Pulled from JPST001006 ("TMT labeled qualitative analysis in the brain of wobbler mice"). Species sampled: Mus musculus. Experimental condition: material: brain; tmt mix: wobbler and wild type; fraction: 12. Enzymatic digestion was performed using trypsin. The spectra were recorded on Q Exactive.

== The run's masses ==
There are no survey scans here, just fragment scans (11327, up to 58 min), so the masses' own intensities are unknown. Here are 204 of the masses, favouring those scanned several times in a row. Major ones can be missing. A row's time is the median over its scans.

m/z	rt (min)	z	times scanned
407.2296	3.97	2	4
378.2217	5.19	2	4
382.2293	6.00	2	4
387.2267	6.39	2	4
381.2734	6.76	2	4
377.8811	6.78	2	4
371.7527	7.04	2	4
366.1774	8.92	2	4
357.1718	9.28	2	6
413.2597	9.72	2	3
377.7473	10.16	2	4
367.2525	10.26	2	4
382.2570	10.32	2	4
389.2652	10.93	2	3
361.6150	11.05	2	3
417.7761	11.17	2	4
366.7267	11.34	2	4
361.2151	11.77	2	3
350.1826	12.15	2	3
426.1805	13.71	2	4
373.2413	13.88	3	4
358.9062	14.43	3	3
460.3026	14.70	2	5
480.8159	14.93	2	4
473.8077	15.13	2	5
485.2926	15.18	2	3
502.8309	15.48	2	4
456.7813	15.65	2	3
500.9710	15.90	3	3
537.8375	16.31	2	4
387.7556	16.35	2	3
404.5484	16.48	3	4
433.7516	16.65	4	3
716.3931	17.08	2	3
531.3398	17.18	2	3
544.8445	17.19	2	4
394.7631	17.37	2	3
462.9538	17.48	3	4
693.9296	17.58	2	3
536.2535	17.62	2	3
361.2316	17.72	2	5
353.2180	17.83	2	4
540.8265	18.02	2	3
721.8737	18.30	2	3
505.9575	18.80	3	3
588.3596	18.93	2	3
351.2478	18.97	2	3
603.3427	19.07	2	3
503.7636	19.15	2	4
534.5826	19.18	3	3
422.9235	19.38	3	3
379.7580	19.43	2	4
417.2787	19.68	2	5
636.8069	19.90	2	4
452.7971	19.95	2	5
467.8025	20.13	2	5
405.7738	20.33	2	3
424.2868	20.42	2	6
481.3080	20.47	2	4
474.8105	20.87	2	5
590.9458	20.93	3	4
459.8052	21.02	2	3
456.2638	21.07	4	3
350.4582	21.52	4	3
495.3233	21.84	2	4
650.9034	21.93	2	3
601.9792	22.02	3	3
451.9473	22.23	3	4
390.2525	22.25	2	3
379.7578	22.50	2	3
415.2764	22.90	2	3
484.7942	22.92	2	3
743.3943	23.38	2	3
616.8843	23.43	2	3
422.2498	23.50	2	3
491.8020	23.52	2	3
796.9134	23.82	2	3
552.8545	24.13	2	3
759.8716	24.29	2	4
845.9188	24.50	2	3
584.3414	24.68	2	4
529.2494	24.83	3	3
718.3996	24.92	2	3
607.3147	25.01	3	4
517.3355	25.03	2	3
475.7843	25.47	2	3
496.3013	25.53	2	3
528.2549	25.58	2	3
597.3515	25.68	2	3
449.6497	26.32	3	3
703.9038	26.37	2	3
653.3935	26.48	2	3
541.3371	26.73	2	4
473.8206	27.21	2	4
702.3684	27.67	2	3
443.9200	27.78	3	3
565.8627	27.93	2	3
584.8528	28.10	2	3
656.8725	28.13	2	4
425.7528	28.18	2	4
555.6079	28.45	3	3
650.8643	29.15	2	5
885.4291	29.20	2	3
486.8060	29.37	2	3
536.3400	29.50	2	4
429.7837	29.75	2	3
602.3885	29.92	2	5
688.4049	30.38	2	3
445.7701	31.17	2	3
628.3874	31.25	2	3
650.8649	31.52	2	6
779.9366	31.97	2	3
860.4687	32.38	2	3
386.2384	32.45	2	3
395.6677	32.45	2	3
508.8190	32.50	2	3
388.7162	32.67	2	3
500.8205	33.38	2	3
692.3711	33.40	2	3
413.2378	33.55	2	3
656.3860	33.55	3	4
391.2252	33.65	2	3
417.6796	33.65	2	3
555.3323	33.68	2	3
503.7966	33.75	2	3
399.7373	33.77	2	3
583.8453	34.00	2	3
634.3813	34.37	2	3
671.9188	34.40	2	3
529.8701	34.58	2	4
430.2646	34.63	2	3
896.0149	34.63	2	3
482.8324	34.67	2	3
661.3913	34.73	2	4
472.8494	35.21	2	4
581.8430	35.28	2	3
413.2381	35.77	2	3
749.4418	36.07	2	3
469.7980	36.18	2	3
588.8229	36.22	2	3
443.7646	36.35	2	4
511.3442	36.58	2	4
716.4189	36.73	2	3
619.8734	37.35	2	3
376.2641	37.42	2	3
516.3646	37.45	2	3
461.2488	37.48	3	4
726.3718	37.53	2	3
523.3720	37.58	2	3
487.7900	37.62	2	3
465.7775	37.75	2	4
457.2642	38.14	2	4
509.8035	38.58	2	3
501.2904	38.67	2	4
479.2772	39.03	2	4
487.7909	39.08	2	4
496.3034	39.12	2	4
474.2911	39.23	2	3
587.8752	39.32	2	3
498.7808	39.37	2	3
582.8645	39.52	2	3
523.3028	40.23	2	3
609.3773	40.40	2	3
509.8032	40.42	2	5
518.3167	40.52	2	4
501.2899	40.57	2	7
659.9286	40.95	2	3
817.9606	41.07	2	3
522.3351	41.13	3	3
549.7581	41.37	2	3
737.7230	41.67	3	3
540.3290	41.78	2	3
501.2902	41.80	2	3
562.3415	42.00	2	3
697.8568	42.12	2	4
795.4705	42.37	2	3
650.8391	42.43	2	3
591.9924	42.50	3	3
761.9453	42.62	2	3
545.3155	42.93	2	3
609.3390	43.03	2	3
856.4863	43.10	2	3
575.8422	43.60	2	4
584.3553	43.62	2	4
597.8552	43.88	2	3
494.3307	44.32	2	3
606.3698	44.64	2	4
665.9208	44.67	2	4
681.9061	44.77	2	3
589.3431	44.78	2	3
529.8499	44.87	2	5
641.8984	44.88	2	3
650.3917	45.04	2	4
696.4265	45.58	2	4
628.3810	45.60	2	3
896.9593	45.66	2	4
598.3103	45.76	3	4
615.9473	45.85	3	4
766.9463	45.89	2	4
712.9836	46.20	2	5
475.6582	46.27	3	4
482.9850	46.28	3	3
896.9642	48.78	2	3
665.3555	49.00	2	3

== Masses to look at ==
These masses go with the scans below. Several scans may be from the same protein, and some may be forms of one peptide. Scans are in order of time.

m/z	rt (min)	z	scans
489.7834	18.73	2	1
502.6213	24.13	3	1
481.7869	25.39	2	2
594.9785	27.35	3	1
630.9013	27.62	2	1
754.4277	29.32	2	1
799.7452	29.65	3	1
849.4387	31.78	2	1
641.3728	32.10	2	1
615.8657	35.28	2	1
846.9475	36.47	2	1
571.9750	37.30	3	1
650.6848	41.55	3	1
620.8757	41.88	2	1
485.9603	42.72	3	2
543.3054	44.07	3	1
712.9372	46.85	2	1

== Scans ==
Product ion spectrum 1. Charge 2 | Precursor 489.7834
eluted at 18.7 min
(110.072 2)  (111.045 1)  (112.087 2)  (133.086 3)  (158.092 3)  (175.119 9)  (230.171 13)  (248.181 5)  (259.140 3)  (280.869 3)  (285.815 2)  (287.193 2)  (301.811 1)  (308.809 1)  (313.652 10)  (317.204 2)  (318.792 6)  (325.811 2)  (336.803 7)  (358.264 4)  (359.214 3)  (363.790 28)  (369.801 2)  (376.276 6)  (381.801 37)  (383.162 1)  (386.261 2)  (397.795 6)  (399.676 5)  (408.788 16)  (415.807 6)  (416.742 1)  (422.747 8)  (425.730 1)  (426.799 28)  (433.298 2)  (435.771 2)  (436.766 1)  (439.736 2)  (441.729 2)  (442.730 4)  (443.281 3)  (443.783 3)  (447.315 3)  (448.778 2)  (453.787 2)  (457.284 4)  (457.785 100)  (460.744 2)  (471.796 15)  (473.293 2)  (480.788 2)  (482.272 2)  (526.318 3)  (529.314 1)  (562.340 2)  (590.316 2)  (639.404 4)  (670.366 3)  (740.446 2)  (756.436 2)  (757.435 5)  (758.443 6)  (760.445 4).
Matched peaks: y1 = 175.119, b1 = 287.193, b2 = 386.261, b3 = 443.281, b4 = 590.316, y1-NH3 = 158.092, y2-NH3 = 259.140, y5-CH4SO = 529.314, b4-CH4SO = 526.318, b5-CH4SO = 639.404, a2 = 358.264, precursor-CH4SO(2+) = 457.785, imm(R-NH3) = 112.087, tag ion = 230.171
Proposed peptide: (+229.16)-GVGM(+15.99)LTR
Est. probability: 0.90
Close rivals: none close
Source protein: Nck-associated protein 1 (Nckap1, P28660)

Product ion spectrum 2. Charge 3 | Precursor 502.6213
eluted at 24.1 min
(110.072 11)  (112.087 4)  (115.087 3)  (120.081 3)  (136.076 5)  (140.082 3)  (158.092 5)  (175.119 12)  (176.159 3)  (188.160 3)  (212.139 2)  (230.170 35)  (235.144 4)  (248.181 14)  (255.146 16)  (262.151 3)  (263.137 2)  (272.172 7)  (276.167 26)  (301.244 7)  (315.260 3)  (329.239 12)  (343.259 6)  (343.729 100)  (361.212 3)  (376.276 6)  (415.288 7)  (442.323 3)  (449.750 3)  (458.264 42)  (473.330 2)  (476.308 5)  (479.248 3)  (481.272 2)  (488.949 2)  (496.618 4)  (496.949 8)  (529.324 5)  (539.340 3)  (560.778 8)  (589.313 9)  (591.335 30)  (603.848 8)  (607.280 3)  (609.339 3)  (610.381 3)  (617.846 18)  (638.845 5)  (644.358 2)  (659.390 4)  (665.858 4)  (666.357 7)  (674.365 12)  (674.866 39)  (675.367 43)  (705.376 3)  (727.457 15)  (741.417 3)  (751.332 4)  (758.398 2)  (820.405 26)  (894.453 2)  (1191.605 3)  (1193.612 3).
Matched peaks: y1 = 175.119, y2 = 272.172, y4(2+) = 343.729, y6(2+) = 458.264, y8(2+) = 589.313, b1 = 329.239, b2 = 476.308, b3 = 591.335, b4 = 705.376, b5 = 820.405, b7(2+) = 617.846, y1-NH3 = 158.092, y2-NH3 = 255.146, y6-NH3(2+) = 449.750, a1 = 301.244, precursor-H2O(3+) = 496.618, precursor-NH3(3+) = 496.949, internal GK(+229.16) = 415.288, internal NDGK(+229.16) = 644.358, imm(R-NH3) = 112.087, imm(F) = 120.081, tag ion = 230.170
Proposed peptide: (+229.16)-VFDNDGK(+229.16)PR
Est. probability: 0.99
Close rivals: none close
Source protein: Protein phosphatase 3 catalytic subunit alpha (Ppp3ca, P63328)

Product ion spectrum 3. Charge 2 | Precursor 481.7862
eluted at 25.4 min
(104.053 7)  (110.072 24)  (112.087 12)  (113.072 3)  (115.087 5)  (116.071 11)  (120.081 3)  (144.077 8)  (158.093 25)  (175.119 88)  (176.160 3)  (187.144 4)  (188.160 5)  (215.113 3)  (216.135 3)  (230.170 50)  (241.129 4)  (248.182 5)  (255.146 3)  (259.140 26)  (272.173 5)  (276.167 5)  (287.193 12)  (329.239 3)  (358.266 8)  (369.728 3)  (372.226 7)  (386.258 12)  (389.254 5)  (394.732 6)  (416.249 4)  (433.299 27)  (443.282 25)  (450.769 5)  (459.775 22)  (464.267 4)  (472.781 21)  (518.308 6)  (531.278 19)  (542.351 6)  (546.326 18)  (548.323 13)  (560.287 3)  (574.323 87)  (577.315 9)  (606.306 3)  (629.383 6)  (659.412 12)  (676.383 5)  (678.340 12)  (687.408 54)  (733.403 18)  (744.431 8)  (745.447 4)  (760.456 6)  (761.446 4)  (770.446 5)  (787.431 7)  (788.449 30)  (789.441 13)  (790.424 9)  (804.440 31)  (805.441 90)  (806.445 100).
Relative to scan 1, this peptide measures about 15.99 Da lighter. Recurring here: scan 1's b1, b2, b3 and y1. Moved by the same mass: that scan's b4 to 574.323.
Matched peaks: y1 = 175.119, y2 = 276.167, y3 = 389.254, y5 = 577.315, y6 = 676.383, b1 = 287.193, b2 = 386.258, b3 = 443.282, b4 = 574.323, b5 = 687.408, b6 = 788.449, y1-NH3 = 158.093, y2-NH3 = 259.140, y3-NH3 = 372.226, y5-NH3 = 560.287, b6-H2O = 770.446, a2 = 358.266, a4 = 546.326, a5 = 659.412, a6 = 760.456, precursor-H2O(2+) = 472.781, imm(M) = 104.053, imm(R-NH3) = 112.087, tag ion = 230.170
Proposed peptide: (+229.16)-GVGMLTR
Est. probability: 0.99
Close rivals: none close
Source protein: Nck-associated protein 1 (Nckap1, P28660)

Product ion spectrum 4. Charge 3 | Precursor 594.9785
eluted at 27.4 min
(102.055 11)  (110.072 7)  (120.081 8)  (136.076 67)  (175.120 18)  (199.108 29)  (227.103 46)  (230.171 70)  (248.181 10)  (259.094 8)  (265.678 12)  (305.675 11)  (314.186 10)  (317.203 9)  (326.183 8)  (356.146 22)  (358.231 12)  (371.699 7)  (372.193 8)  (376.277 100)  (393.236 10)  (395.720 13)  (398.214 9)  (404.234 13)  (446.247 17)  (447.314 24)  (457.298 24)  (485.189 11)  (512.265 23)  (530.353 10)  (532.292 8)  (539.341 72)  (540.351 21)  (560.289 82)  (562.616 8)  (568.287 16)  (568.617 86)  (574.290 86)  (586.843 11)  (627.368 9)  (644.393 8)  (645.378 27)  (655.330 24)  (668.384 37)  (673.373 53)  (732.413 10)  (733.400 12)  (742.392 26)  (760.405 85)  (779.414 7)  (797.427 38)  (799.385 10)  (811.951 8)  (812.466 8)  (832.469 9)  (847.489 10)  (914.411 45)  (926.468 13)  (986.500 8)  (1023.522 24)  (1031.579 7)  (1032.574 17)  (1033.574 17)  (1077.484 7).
Matched peaks: y1 = 376.277, y2 = 539.341, y3 = 668.384, y4 = 797.427, y5 = 926.468, y6 = 1023.522, y6(2+) = 512.265, b1 = 317.203, b2 = 446.247, b3 = 560.289, b4 = 673.373, b5 = 760.405, b7 = 986.500, y3-NH3(2+) = 326.183, y4-H2O = 779.414, b5-H2O = 742.392, a3 = 532.292, a4 = 645.378, a5 = 732.413, internal PE-CO = 199.108, internal PE = 227.103, internal EE = 259.094, internal PEE = 356.146, internal PEEE = 485.189, imm(E) = 102.055, imm(Y) = 136.076, tag ion = 230.171
Proposed peptide: (+229.16)-SENISPEEEYK(+229.16)
Est. probability: 0.99
Close rivals: none close
Source protein: Nck-associated protein 1 (Nckap1, P28660)

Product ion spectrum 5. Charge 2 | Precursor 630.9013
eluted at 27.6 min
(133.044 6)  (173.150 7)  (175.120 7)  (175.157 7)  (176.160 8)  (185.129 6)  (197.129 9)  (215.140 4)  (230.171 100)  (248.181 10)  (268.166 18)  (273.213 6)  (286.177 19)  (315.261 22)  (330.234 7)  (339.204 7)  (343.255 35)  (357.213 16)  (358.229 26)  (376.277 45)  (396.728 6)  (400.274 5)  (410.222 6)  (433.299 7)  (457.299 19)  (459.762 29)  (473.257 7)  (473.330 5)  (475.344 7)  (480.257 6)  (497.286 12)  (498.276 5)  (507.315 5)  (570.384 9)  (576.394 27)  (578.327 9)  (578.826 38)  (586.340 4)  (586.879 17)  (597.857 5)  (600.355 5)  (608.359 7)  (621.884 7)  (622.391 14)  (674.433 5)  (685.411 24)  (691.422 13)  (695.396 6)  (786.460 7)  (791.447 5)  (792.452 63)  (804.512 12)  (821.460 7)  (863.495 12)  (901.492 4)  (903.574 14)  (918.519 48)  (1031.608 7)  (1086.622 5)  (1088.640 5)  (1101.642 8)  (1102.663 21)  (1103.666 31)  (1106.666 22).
Matched peaks: y1 = 376.277, y2 = 475.344, y3 = 576.394, y4 = 691.422, y5 = 804.512, y6 = 903.574, b1 = 358.229, b2 = 457.299, b3 = 570.384, b4 = 685.411, b5 = 786.460, a1 = 330.234, precursor-NH3(2+) = 622.391, tag ion = 230.171
Proposed peptide: (+229.16)-QVIDTVK(+229.16)
Est. probability: 0.99
Close rivals: none close
Source protein: Syntaphilin (Snph, Q80U23)

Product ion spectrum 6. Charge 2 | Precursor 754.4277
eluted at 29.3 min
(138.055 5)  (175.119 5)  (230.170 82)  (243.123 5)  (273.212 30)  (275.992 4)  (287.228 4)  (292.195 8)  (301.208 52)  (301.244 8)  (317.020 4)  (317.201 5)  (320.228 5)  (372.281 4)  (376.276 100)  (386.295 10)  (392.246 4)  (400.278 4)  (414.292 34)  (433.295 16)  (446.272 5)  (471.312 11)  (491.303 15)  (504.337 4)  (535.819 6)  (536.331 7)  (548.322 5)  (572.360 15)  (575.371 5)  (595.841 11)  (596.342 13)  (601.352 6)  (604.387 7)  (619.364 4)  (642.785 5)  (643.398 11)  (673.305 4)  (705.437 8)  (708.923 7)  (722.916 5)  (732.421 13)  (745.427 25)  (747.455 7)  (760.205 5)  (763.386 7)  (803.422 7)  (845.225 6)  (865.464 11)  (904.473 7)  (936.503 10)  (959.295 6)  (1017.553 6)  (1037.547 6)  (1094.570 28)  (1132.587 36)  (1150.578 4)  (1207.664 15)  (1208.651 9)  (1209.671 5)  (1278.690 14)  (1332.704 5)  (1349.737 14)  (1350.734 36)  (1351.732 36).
Matched peaks: y1 = 376.276, y2 = 491.303, y3 = 604.387, y4 = 705.437, y5 = 865.464, y6 = 936.503, y7 = 1037.547, y8 = 1094.570, y9 = 1207.664, b1 = 301.208, b2 = 414.292, b3 = 471.312, b4 = 572.360, b5 = 643.398, b6 = 803.422, b7 = 904.473, b8 = 1017.553, b9 = 1132.587, a1 = 273.212, a2 = 386.295, precursor-H2O(2+) = 745.427, tag ion = 230.170
Proposed peptide: (+229.16)-AIGTAC(+57.02)TLDK(+229.16)
Est. probability: 0.99
Close rivals: none close
Source protein: C2 domain-containing protein 5 (C2cd5, Q7TPS5)

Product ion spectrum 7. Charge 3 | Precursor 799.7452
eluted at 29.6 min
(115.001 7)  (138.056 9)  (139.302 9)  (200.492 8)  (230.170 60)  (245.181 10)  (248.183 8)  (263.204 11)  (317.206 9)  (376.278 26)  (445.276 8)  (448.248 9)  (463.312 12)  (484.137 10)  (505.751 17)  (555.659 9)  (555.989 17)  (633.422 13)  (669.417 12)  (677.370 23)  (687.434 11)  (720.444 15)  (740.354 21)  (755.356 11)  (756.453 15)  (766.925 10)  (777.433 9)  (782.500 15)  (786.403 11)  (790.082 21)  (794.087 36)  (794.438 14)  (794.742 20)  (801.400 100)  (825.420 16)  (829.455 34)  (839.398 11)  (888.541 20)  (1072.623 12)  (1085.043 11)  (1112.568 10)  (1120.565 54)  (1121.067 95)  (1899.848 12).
Matched peaks: y1 = 376.278, y2 = 463.312, y4 = 633.422, y5 = 720.444, y7 = 888.541, y9 = 1072.623, y14(2+) = 829.455, b1 = 317.206, b2 = 448.248, b4 = 740.354, b6(2+) = 505.751, b11(2+) = 755.356, b13(2+) = 839.398, precursor-NH3(3+) = 794.087, tag ion = 230.170
Proposed peptide: (+229.16)-SMYENRPMSPSPASGLSK(+229.16)
Est. probability: 0.99
Close rivals: none close
Source protein: Membrane-associated guanylate kinase, WW and PDZ domain-containing protein 1 (Magi1, Q6RHR9)

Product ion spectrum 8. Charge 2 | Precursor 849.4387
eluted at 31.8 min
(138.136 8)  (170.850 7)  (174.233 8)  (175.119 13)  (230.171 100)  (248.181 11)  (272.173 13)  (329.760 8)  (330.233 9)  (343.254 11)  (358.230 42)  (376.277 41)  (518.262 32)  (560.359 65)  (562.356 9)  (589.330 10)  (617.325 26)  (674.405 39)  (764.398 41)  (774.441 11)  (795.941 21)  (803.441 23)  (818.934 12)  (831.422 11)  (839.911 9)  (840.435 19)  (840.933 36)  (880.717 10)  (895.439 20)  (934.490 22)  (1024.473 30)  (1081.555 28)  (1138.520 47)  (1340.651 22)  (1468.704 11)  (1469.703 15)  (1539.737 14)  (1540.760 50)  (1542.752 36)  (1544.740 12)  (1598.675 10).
Matched peaks: y1 = 376.277, y3 = 560.359, y4 = 674.405, y5 = 803.441, y6 = 934.490, y7 = 1081.555, y9 = 1340.651, b1 = 358.230, b2 = 518.262, b3 = 617.325, b4 = 764.398, b5 = 895.439, b6 = 1024.473, b7 = 1138.520, a1 = 330.233, a3 = 589.330, precursor-H2O(2+) = 840.435, precursor-NH3(2+) = 840.933, tag ion = 230.171
Proposed peptide: (+229.16)-QC(+57.02)VFMENPSK(+229.16)
Est. probability: 0.99
Close rivals: none close
Source protein: C2 domain-containing protein 5 (C2cd5, Q7TPS5)

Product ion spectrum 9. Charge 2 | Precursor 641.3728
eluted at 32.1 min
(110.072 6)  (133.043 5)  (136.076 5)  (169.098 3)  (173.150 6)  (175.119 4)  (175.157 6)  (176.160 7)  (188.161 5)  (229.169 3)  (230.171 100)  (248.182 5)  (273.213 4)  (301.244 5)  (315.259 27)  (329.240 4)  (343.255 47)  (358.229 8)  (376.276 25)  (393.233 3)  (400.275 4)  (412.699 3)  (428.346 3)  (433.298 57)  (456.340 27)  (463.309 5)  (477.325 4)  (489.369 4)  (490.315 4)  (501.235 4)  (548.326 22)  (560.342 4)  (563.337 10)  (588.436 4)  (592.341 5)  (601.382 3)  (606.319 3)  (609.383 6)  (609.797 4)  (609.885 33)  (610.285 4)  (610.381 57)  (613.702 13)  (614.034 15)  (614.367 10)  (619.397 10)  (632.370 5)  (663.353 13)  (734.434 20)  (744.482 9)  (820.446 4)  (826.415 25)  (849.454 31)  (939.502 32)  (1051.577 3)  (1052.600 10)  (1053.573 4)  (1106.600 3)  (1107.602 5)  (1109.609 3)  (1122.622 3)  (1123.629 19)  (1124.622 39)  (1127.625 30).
Matched peaks: y1 = 376.276, y2 = 433.298, y3 = 548.326, y4 = 663.353, y5 = 826.415, y6 = 939.502, b1 = 343.255, b2 = 456.340, b3 = 619.397, b4 = 734.434, b5 = 849.454, a1 = 315.259, a2 = 428.346, precursor-H2O(2+) = 632.370, imm(Y) = 136.076, tag ion = 230.171
Proposed peptide: (+229.16)-ILYDDGK(+229.16)
Est. probability: 0.99
Close rivals: none close
Source protein: Receptor-type tyrosine-protein phosphatase delta (Ptprd, Q64487)

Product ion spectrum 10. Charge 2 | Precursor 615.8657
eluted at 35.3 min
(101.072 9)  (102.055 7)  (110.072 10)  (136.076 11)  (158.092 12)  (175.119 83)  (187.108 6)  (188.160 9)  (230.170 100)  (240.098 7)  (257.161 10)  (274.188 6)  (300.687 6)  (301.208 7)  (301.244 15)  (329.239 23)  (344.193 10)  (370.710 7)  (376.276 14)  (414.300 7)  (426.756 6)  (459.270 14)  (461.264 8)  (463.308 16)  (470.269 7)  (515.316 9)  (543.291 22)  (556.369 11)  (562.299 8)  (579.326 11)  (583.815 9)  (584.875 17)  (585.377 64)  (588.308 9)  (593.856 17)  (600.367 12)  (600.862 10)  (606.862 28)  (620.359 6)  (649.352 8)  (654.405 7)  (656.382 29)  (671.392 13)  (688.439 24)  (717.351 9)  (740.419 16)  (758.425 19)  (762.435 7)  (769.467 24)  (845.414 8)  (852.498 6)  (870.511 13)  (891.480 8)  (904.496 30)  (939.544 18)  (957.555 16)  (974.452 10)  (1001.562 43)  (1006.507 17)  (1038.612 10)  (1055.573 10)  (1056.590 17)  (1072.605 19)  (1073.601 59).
Matched peaks: y1 = 175.119, y2 = 274.188, y6 = 688.439, y8 = 904.496, b3 = 543.291, b4 = 656.382, b5 = 769.467, b6 = 870.511, b7 = 957.555, y1-NH3 = 158.092, y2-NH3 = 257.161, y3-NH3 = 344.193, b6-H2O = 852.498, b7-H2O = 939.544, b8-H2O = 1038.612, precursor-H2O(2+) = 606.862, imm(E) = 102.055, tag ion = 230.170
Proposed peptide: (+229.16)-PSELLTSVR
Est. probability: 0.99
Close rivals: none close
Source protein: Nck-associated protein 1 (Nckap1, P28660)

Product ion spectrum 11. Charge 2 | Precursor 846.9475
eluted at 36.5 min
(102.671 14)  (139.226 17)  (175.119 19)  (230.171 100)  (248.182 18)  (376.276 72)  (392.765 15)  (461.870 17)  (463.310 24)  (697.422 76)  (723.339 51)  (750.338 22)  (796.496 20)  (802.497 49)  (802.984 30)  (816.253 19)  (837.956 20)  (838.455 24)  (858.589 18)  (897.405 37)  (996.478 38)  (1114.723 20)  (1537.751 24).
Matched peaks: y1 = 376.276, y2 = 463.310, y4 = 697.422, y5 = 796.496, b4 = 750.338, b5 = 897.405, b6 = 996.478, tag ion = 230.171
Proposed peptide: (+229.16)-MMEEFVPHSK(+229.16)
Est. probability: 0.99
Close rivals: none close
Source protein: Nck-associated protein 1 (Nckap1, P28660)

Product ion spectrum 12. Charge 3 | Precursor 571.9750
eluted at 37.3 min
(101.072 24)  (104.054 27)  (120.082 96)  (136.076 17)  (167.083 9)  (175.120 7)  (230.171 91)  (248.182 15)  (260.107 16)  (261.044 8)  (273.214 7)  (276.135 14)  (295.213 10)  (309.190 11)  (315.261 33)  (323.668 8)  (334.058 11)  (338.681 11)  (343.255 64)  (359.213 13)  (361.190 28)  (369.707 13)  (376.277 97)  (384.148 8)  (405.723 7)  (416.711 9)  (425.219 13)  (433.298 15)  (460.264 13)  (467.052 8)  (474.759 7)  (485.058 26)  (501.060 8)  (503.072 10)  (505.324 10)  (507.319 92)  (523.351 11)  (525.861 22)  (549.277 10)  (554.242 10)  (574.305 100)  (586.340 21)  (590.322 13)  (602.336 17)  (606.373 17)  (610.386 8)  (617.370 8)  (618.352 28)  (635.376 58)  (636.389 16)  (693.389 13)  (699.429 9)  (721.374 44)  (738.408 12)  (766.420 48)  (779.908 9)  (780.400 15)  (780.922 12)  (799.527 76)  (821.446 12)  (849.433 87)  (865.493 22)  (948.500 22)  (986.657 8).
Matched peaks: y1 = 376.277, y2 = 507.319, y3 = 635.376, y4 = 766.420, y5 = 865.493, b1 = 359.213, b2 = 460.264, b3 = 574.305, b4 = 721.374, b5 = 849.433, b6 = 948.500, y3-H2O = 617.370, y3-NH3 = 618.352, internal MQ = 260.107, internal FQ = 276.135, imm(Q) = 101.072, imm(M) = 104.054, imm(F) = 120.082, tag ion = 230.171
Proposed peptide: (+229.16)-ETNFQVMQMK(+229.16)
Est. probability: 0.99
Close rivals: none close
Source protein: Cytoskeleton-associated protein 5 (Ckap5, A2AGT5)

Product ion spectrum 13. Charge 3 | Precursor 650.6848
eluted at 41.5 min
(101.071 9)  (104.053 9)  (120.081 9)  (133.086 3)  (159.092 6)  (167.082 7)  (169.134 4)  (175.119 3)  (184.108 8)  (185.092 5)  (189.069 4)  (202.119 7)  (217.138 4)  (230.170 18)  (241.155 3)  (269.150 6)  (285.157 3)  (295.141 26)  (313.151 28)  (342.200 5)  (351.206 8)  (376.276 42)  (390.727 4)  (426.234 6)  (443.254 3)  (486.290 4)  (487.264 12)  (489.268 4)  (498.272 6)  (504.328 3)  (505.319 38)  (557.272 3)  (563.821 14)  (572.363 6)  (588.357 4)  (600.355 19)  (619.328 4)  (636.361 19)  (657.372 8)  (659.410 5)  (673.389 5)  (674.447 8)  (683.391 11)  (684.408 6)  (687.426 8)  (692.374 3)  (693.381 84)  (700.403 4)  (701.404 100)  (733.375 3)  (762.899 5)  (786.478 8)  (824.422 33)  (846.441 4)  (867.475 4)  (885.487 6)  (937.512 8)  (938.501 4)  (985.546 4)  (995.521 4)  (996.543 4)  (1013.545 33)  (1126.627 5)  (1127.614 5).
Matched peaks: y1 = 376.276, y2 = 505.319, y3 = 636.361, y4 = 693.381, y5 = 824.422, y6 = 937.512, b3 = 600.355, b4 = 701.404, b6 = 885.487, b7 = 1013.545, b8 = 1126.627, y3-NH3 = 619.328, b4-H2O = 683.391, b6-H2O = 867.475, a3 = 572.363, a7 = 985.546, internal PS-H2O = 167.082, internal PS = 185.092, internal MG = 189.069, internal PSQ-H2O = 295.141, internal PSQ = 313.151, internal PSQL = 426.234, internal PSQLM = 557.272, imm(Q) = 101.071, imm(M) = 104.053, tag ion = 230.170
Proposed peptide: (+229.16)-EQLTPSQLMGMEK(+229.16)
Est. probability: 0.99
Close rivals: none close
Source protein: Transcription factor A, mitochondrial (Tfam, P40630)

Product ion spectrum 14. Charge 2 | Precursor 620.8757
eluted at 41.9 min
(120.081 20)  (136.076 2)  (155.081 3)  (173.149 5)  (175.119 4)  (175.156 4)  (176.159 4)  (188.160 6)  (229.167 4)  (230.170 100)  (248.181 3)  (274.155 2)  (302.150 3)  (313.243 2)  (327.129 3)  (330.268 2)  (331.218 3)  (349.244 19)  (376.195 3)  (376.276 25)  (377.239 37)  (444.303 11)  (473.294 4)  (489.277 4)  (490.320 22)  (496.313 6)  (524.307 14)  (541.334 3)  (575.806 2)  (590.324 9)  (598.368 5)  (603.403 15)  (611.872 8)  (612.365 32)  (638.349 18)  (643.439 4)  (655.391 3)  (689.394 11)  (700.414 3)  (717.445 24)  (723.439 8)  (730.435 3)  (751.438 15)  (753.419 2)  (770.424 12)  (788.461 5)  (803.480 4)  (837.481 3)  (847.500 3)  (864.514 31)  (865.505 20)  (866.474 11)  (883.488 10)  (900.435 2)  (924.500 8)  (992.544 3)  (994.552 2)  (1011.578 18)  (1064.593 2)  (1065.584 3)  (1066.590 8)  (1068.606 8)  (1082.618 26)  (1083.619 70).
Matched peaks: y1 = 376.276, y3 = 603.403, y5 = 717.445, y6 = 864.514, b1 = 377.239, b2 = 524.307, b4 = 638.349, b6 = 865.505, y6-NH3 = 847.500, a1 = 349.244, a2 = 496.313, precursor-H2O(2+) = 611.872, precursor-NH3(2+) = 612.365, imm(F) = 120.081, tag ion = 230.170
Proposed peptide: (+229.16)-FFGGRAK(+229.16)
Est. probability: 0.75
Close rivals: none of these (prob. 0.25)
Source protein: Potassium channel TASK2 (Kcnk5, Q9JK62), if the peptide is right

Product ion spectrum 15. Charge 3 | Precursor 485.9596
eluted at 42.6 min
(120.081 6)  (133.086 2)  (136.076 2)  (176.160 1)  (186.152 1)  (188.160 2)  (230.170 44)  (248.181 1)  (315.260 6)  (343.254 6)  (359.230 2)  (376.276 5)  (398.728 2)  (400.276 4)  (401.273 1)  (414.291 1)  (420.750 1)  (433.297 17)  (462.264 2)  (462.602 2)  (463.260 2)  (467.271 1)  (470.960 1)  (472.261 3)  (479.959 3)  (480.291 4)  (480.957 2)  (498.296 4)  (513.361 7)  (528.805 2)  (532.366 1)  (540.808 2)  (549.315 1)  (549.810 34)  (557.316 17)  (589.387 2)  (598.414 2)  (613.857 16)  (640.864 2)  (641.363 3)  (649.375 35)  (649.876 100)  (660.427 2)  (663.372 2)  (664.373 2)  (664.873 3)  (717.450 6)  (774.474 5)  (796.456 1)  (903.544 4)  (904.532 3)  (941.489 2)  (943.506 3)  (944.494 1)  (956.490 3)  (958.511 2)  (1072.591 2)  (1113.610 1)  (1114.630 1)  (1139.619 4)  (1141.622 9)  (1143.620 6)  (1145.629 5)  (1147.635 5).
Matched peaks: y1 = 376.276, y4 = 796.456, y4(2+) = 398.728, y5 = 943.506, y5(2+) = 472.261, y7 = 1113.610, y7(2+) = 557.316, b1 = 343.254, b3 = 513.361, b4 = 660.427, y5-H2O(2+) = 463.260, a1 = 315.260, precursor-H2O(3+) = 479.959, precursor-NH3(3+) = 480.291, imm(F) = 120.081, imm(Y) = 136.076, tag ion = 230.170
Proposed peptide: (+229.16)-LVAFYQEK(+229.16)
Est. probability: 0.75
Close rivals: none of these (prob. 0.25)
Source protein: Probable E3 SUMO-protein ligase RNF212 (Rnf212, F6TQD1), if the peptide is right

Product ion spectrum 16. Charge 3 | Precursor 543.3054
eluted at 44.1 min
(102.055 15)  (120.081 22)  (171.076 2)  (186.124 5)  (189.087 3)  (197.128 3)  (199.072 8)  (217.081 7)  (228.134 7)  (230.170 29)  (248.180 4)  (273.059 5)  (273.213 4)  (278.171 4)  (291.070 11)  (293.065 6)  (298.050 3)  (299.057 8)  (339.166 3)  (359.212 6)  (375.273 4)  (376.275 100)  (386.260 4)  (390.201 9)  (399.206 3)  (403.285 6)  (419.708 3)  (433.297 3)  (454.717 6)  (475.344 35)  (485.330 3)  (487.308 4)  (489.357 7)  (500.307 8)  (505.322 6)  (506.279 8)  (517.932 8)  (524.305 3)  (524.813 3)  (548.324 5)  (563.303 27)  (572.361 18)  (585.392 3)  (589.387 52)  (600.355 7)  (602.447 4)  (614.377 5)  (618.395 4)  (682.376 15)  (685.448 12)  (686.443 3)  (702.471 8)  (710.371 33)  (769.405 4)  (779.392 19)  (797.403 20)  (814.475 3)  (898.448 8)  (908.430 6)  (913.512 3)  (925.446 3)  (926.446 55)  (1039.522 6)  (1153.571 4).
Matched peaks: y1 = 376.275, y2 = 475.344, y3 = 589.387, y4 = 702.471, b1 = 359.212, b2 = 506.279, b3 = 563.303, b4 = 710.371, b5 = 797.403, b6 = 926.446, b7 = 1039.522, b8 = 1153.571, y3-NH3 = 572.361, y4-NH3 = 685.448, y7-H2O(2+) = 524.305, b5-H2O = 779.392, b6-H2O = 908.430, a4 = 682.376, a5 = 769.405, a6 = 898.448, internal SE-CO = 189.087, internal SE-H2O = 199.072, internal SE = 217.081, internal LN = 228.134, imm(E) = 102.055, imm(F) = 120.081, tag ion = 230.170
Proposed peptide: (+229.16)-EFGFSELNVK(+229.16)
Est. probability: 0.99
Close rivals: none close
Source protein: Cytoskeleton-associated protein 5 (Ckap5, A2AGT5)

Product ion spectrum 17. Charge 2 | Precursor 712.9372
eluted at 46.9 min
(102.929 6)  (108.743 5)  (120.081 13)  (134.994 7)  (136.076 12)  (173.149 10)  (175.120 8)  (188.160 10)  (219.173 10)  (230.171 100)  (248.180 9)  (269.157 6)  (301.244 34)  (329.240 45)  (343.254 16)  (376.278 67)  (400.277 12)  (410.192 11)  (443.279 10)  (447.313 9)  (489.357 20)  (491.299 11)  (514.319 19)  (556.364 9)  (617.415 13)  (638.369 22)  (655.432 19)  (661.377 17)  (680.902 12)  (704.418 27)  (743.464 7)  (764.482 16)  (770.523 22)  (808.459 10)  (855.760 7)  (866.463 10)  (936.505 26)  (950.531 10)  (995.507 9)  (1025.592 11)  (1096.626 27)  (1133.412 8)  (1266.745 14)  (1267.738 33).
Matched peaks: y1 = 376.278, y2 = 489.357, y3 = 617.415, y4 = 764.482, y6 = 1025.592, y7 = 1096.626, b1 = 329.240, b2 = 400.277, b3 = 514.319, b4 = 661.377, b5 = 808.459, b6 = 936.505, a1 = 301.244, precursor-NH3(2+) = 704.418, imm(F) = 120.081, tag ion = 230.171
Proposed peptide: (+229.16)-VANFFQIK(+229.16)
Est. probability: 0.99
Close rivals: none close
Source protein: Regulator of G-protein signaling 9 (Rgs9, O54828)

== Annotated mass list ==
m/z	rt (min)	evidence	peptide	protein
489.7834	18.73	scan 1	(+229.16)-GVGM(+15.99)LTR	Nckap1
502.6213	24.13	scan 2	(+229.16)-VFDNDGK(+229.16)PR	Ppp3ca
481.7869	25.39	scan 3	(+229.16)-GVGMLTR	Nckap1
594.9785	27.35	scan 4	(+229.16)-SENISPEEEYK(+229.16)	Nckap1
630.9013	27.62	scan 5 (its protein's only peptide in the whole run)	(+229.16)-QVIDTVK(+229.16)	Snph (rests on one peptide)
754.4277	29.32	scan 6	(+229.16)-AIGTAC(+57.02)TLDK(+229.16)	C2cd5
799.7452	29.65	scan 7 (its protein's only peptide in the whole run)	(+229.16)-SMYENRPMSPSPASGLSK(+229.16)	Magi1 (rests on one peptide)
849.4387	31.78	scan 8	(+229.16)-QC(+57.02)VFMENPSK(+229.16)	C2cd5
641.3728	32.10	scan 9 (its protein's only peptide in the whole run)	(+229.16)-ILYDDGK(+229.16)	Ptprd (rests on one peptide)
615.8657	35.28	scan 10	(+229.16)-PSELLTSVR	Nckap1
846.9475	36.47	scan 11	(+229.16)-MMEEFVPHSK(+229.16)	Nckap1
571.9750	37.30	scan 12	(+229.16)-ETNFQVMQMK(+229.16)	Ckap5
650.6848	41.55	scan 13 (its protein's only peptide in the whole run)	(+229.16)-EQLTPSQLMGMEK(+229.16)	Tfam (rests on one peptide)
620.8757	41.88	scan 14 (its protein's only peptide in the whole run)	(+229.16)-FFGGRAK(+229.16) (uncertain)	Kcnk5, if the peptide is right (rests on one peptide)
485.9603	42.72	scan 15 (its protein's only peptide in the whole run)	(+229.16)-LVAFYQEK(+229.16) (uncertain)	Rnf212, if the peptide is right (rests on one peptide)
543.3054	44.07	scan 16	(+229.16)-EFGFSELNVK(+229.16)	Ckap5
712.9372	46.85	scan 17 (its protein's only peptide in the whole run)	(+229.16)-VANFFQIK(+229.16)	Rgs9 (rests on one peptide)

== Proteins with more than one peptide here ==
- Scans 1, 3, 4, 10 and 11: 4 peptides of Nck-associated protein 1 (Nckap1, P28660). These scans cover residues 24-30, 192-201, 736-744 and 984-994 of its 1128 residues.
- Scans 6 and 8: 2 peptides of C2 domain-containing protein 5 (C2cd5, Q7TPS5). These scans cover residues 238-247 and 963-972 of its 1016 residues.
- Scans 12 and 16: 2 peptides of Cytoskeleton-associated protein 5 (Ckap5, A2AGT5). These scans cover residues 652-661 and 745-754 of its 2032 residues.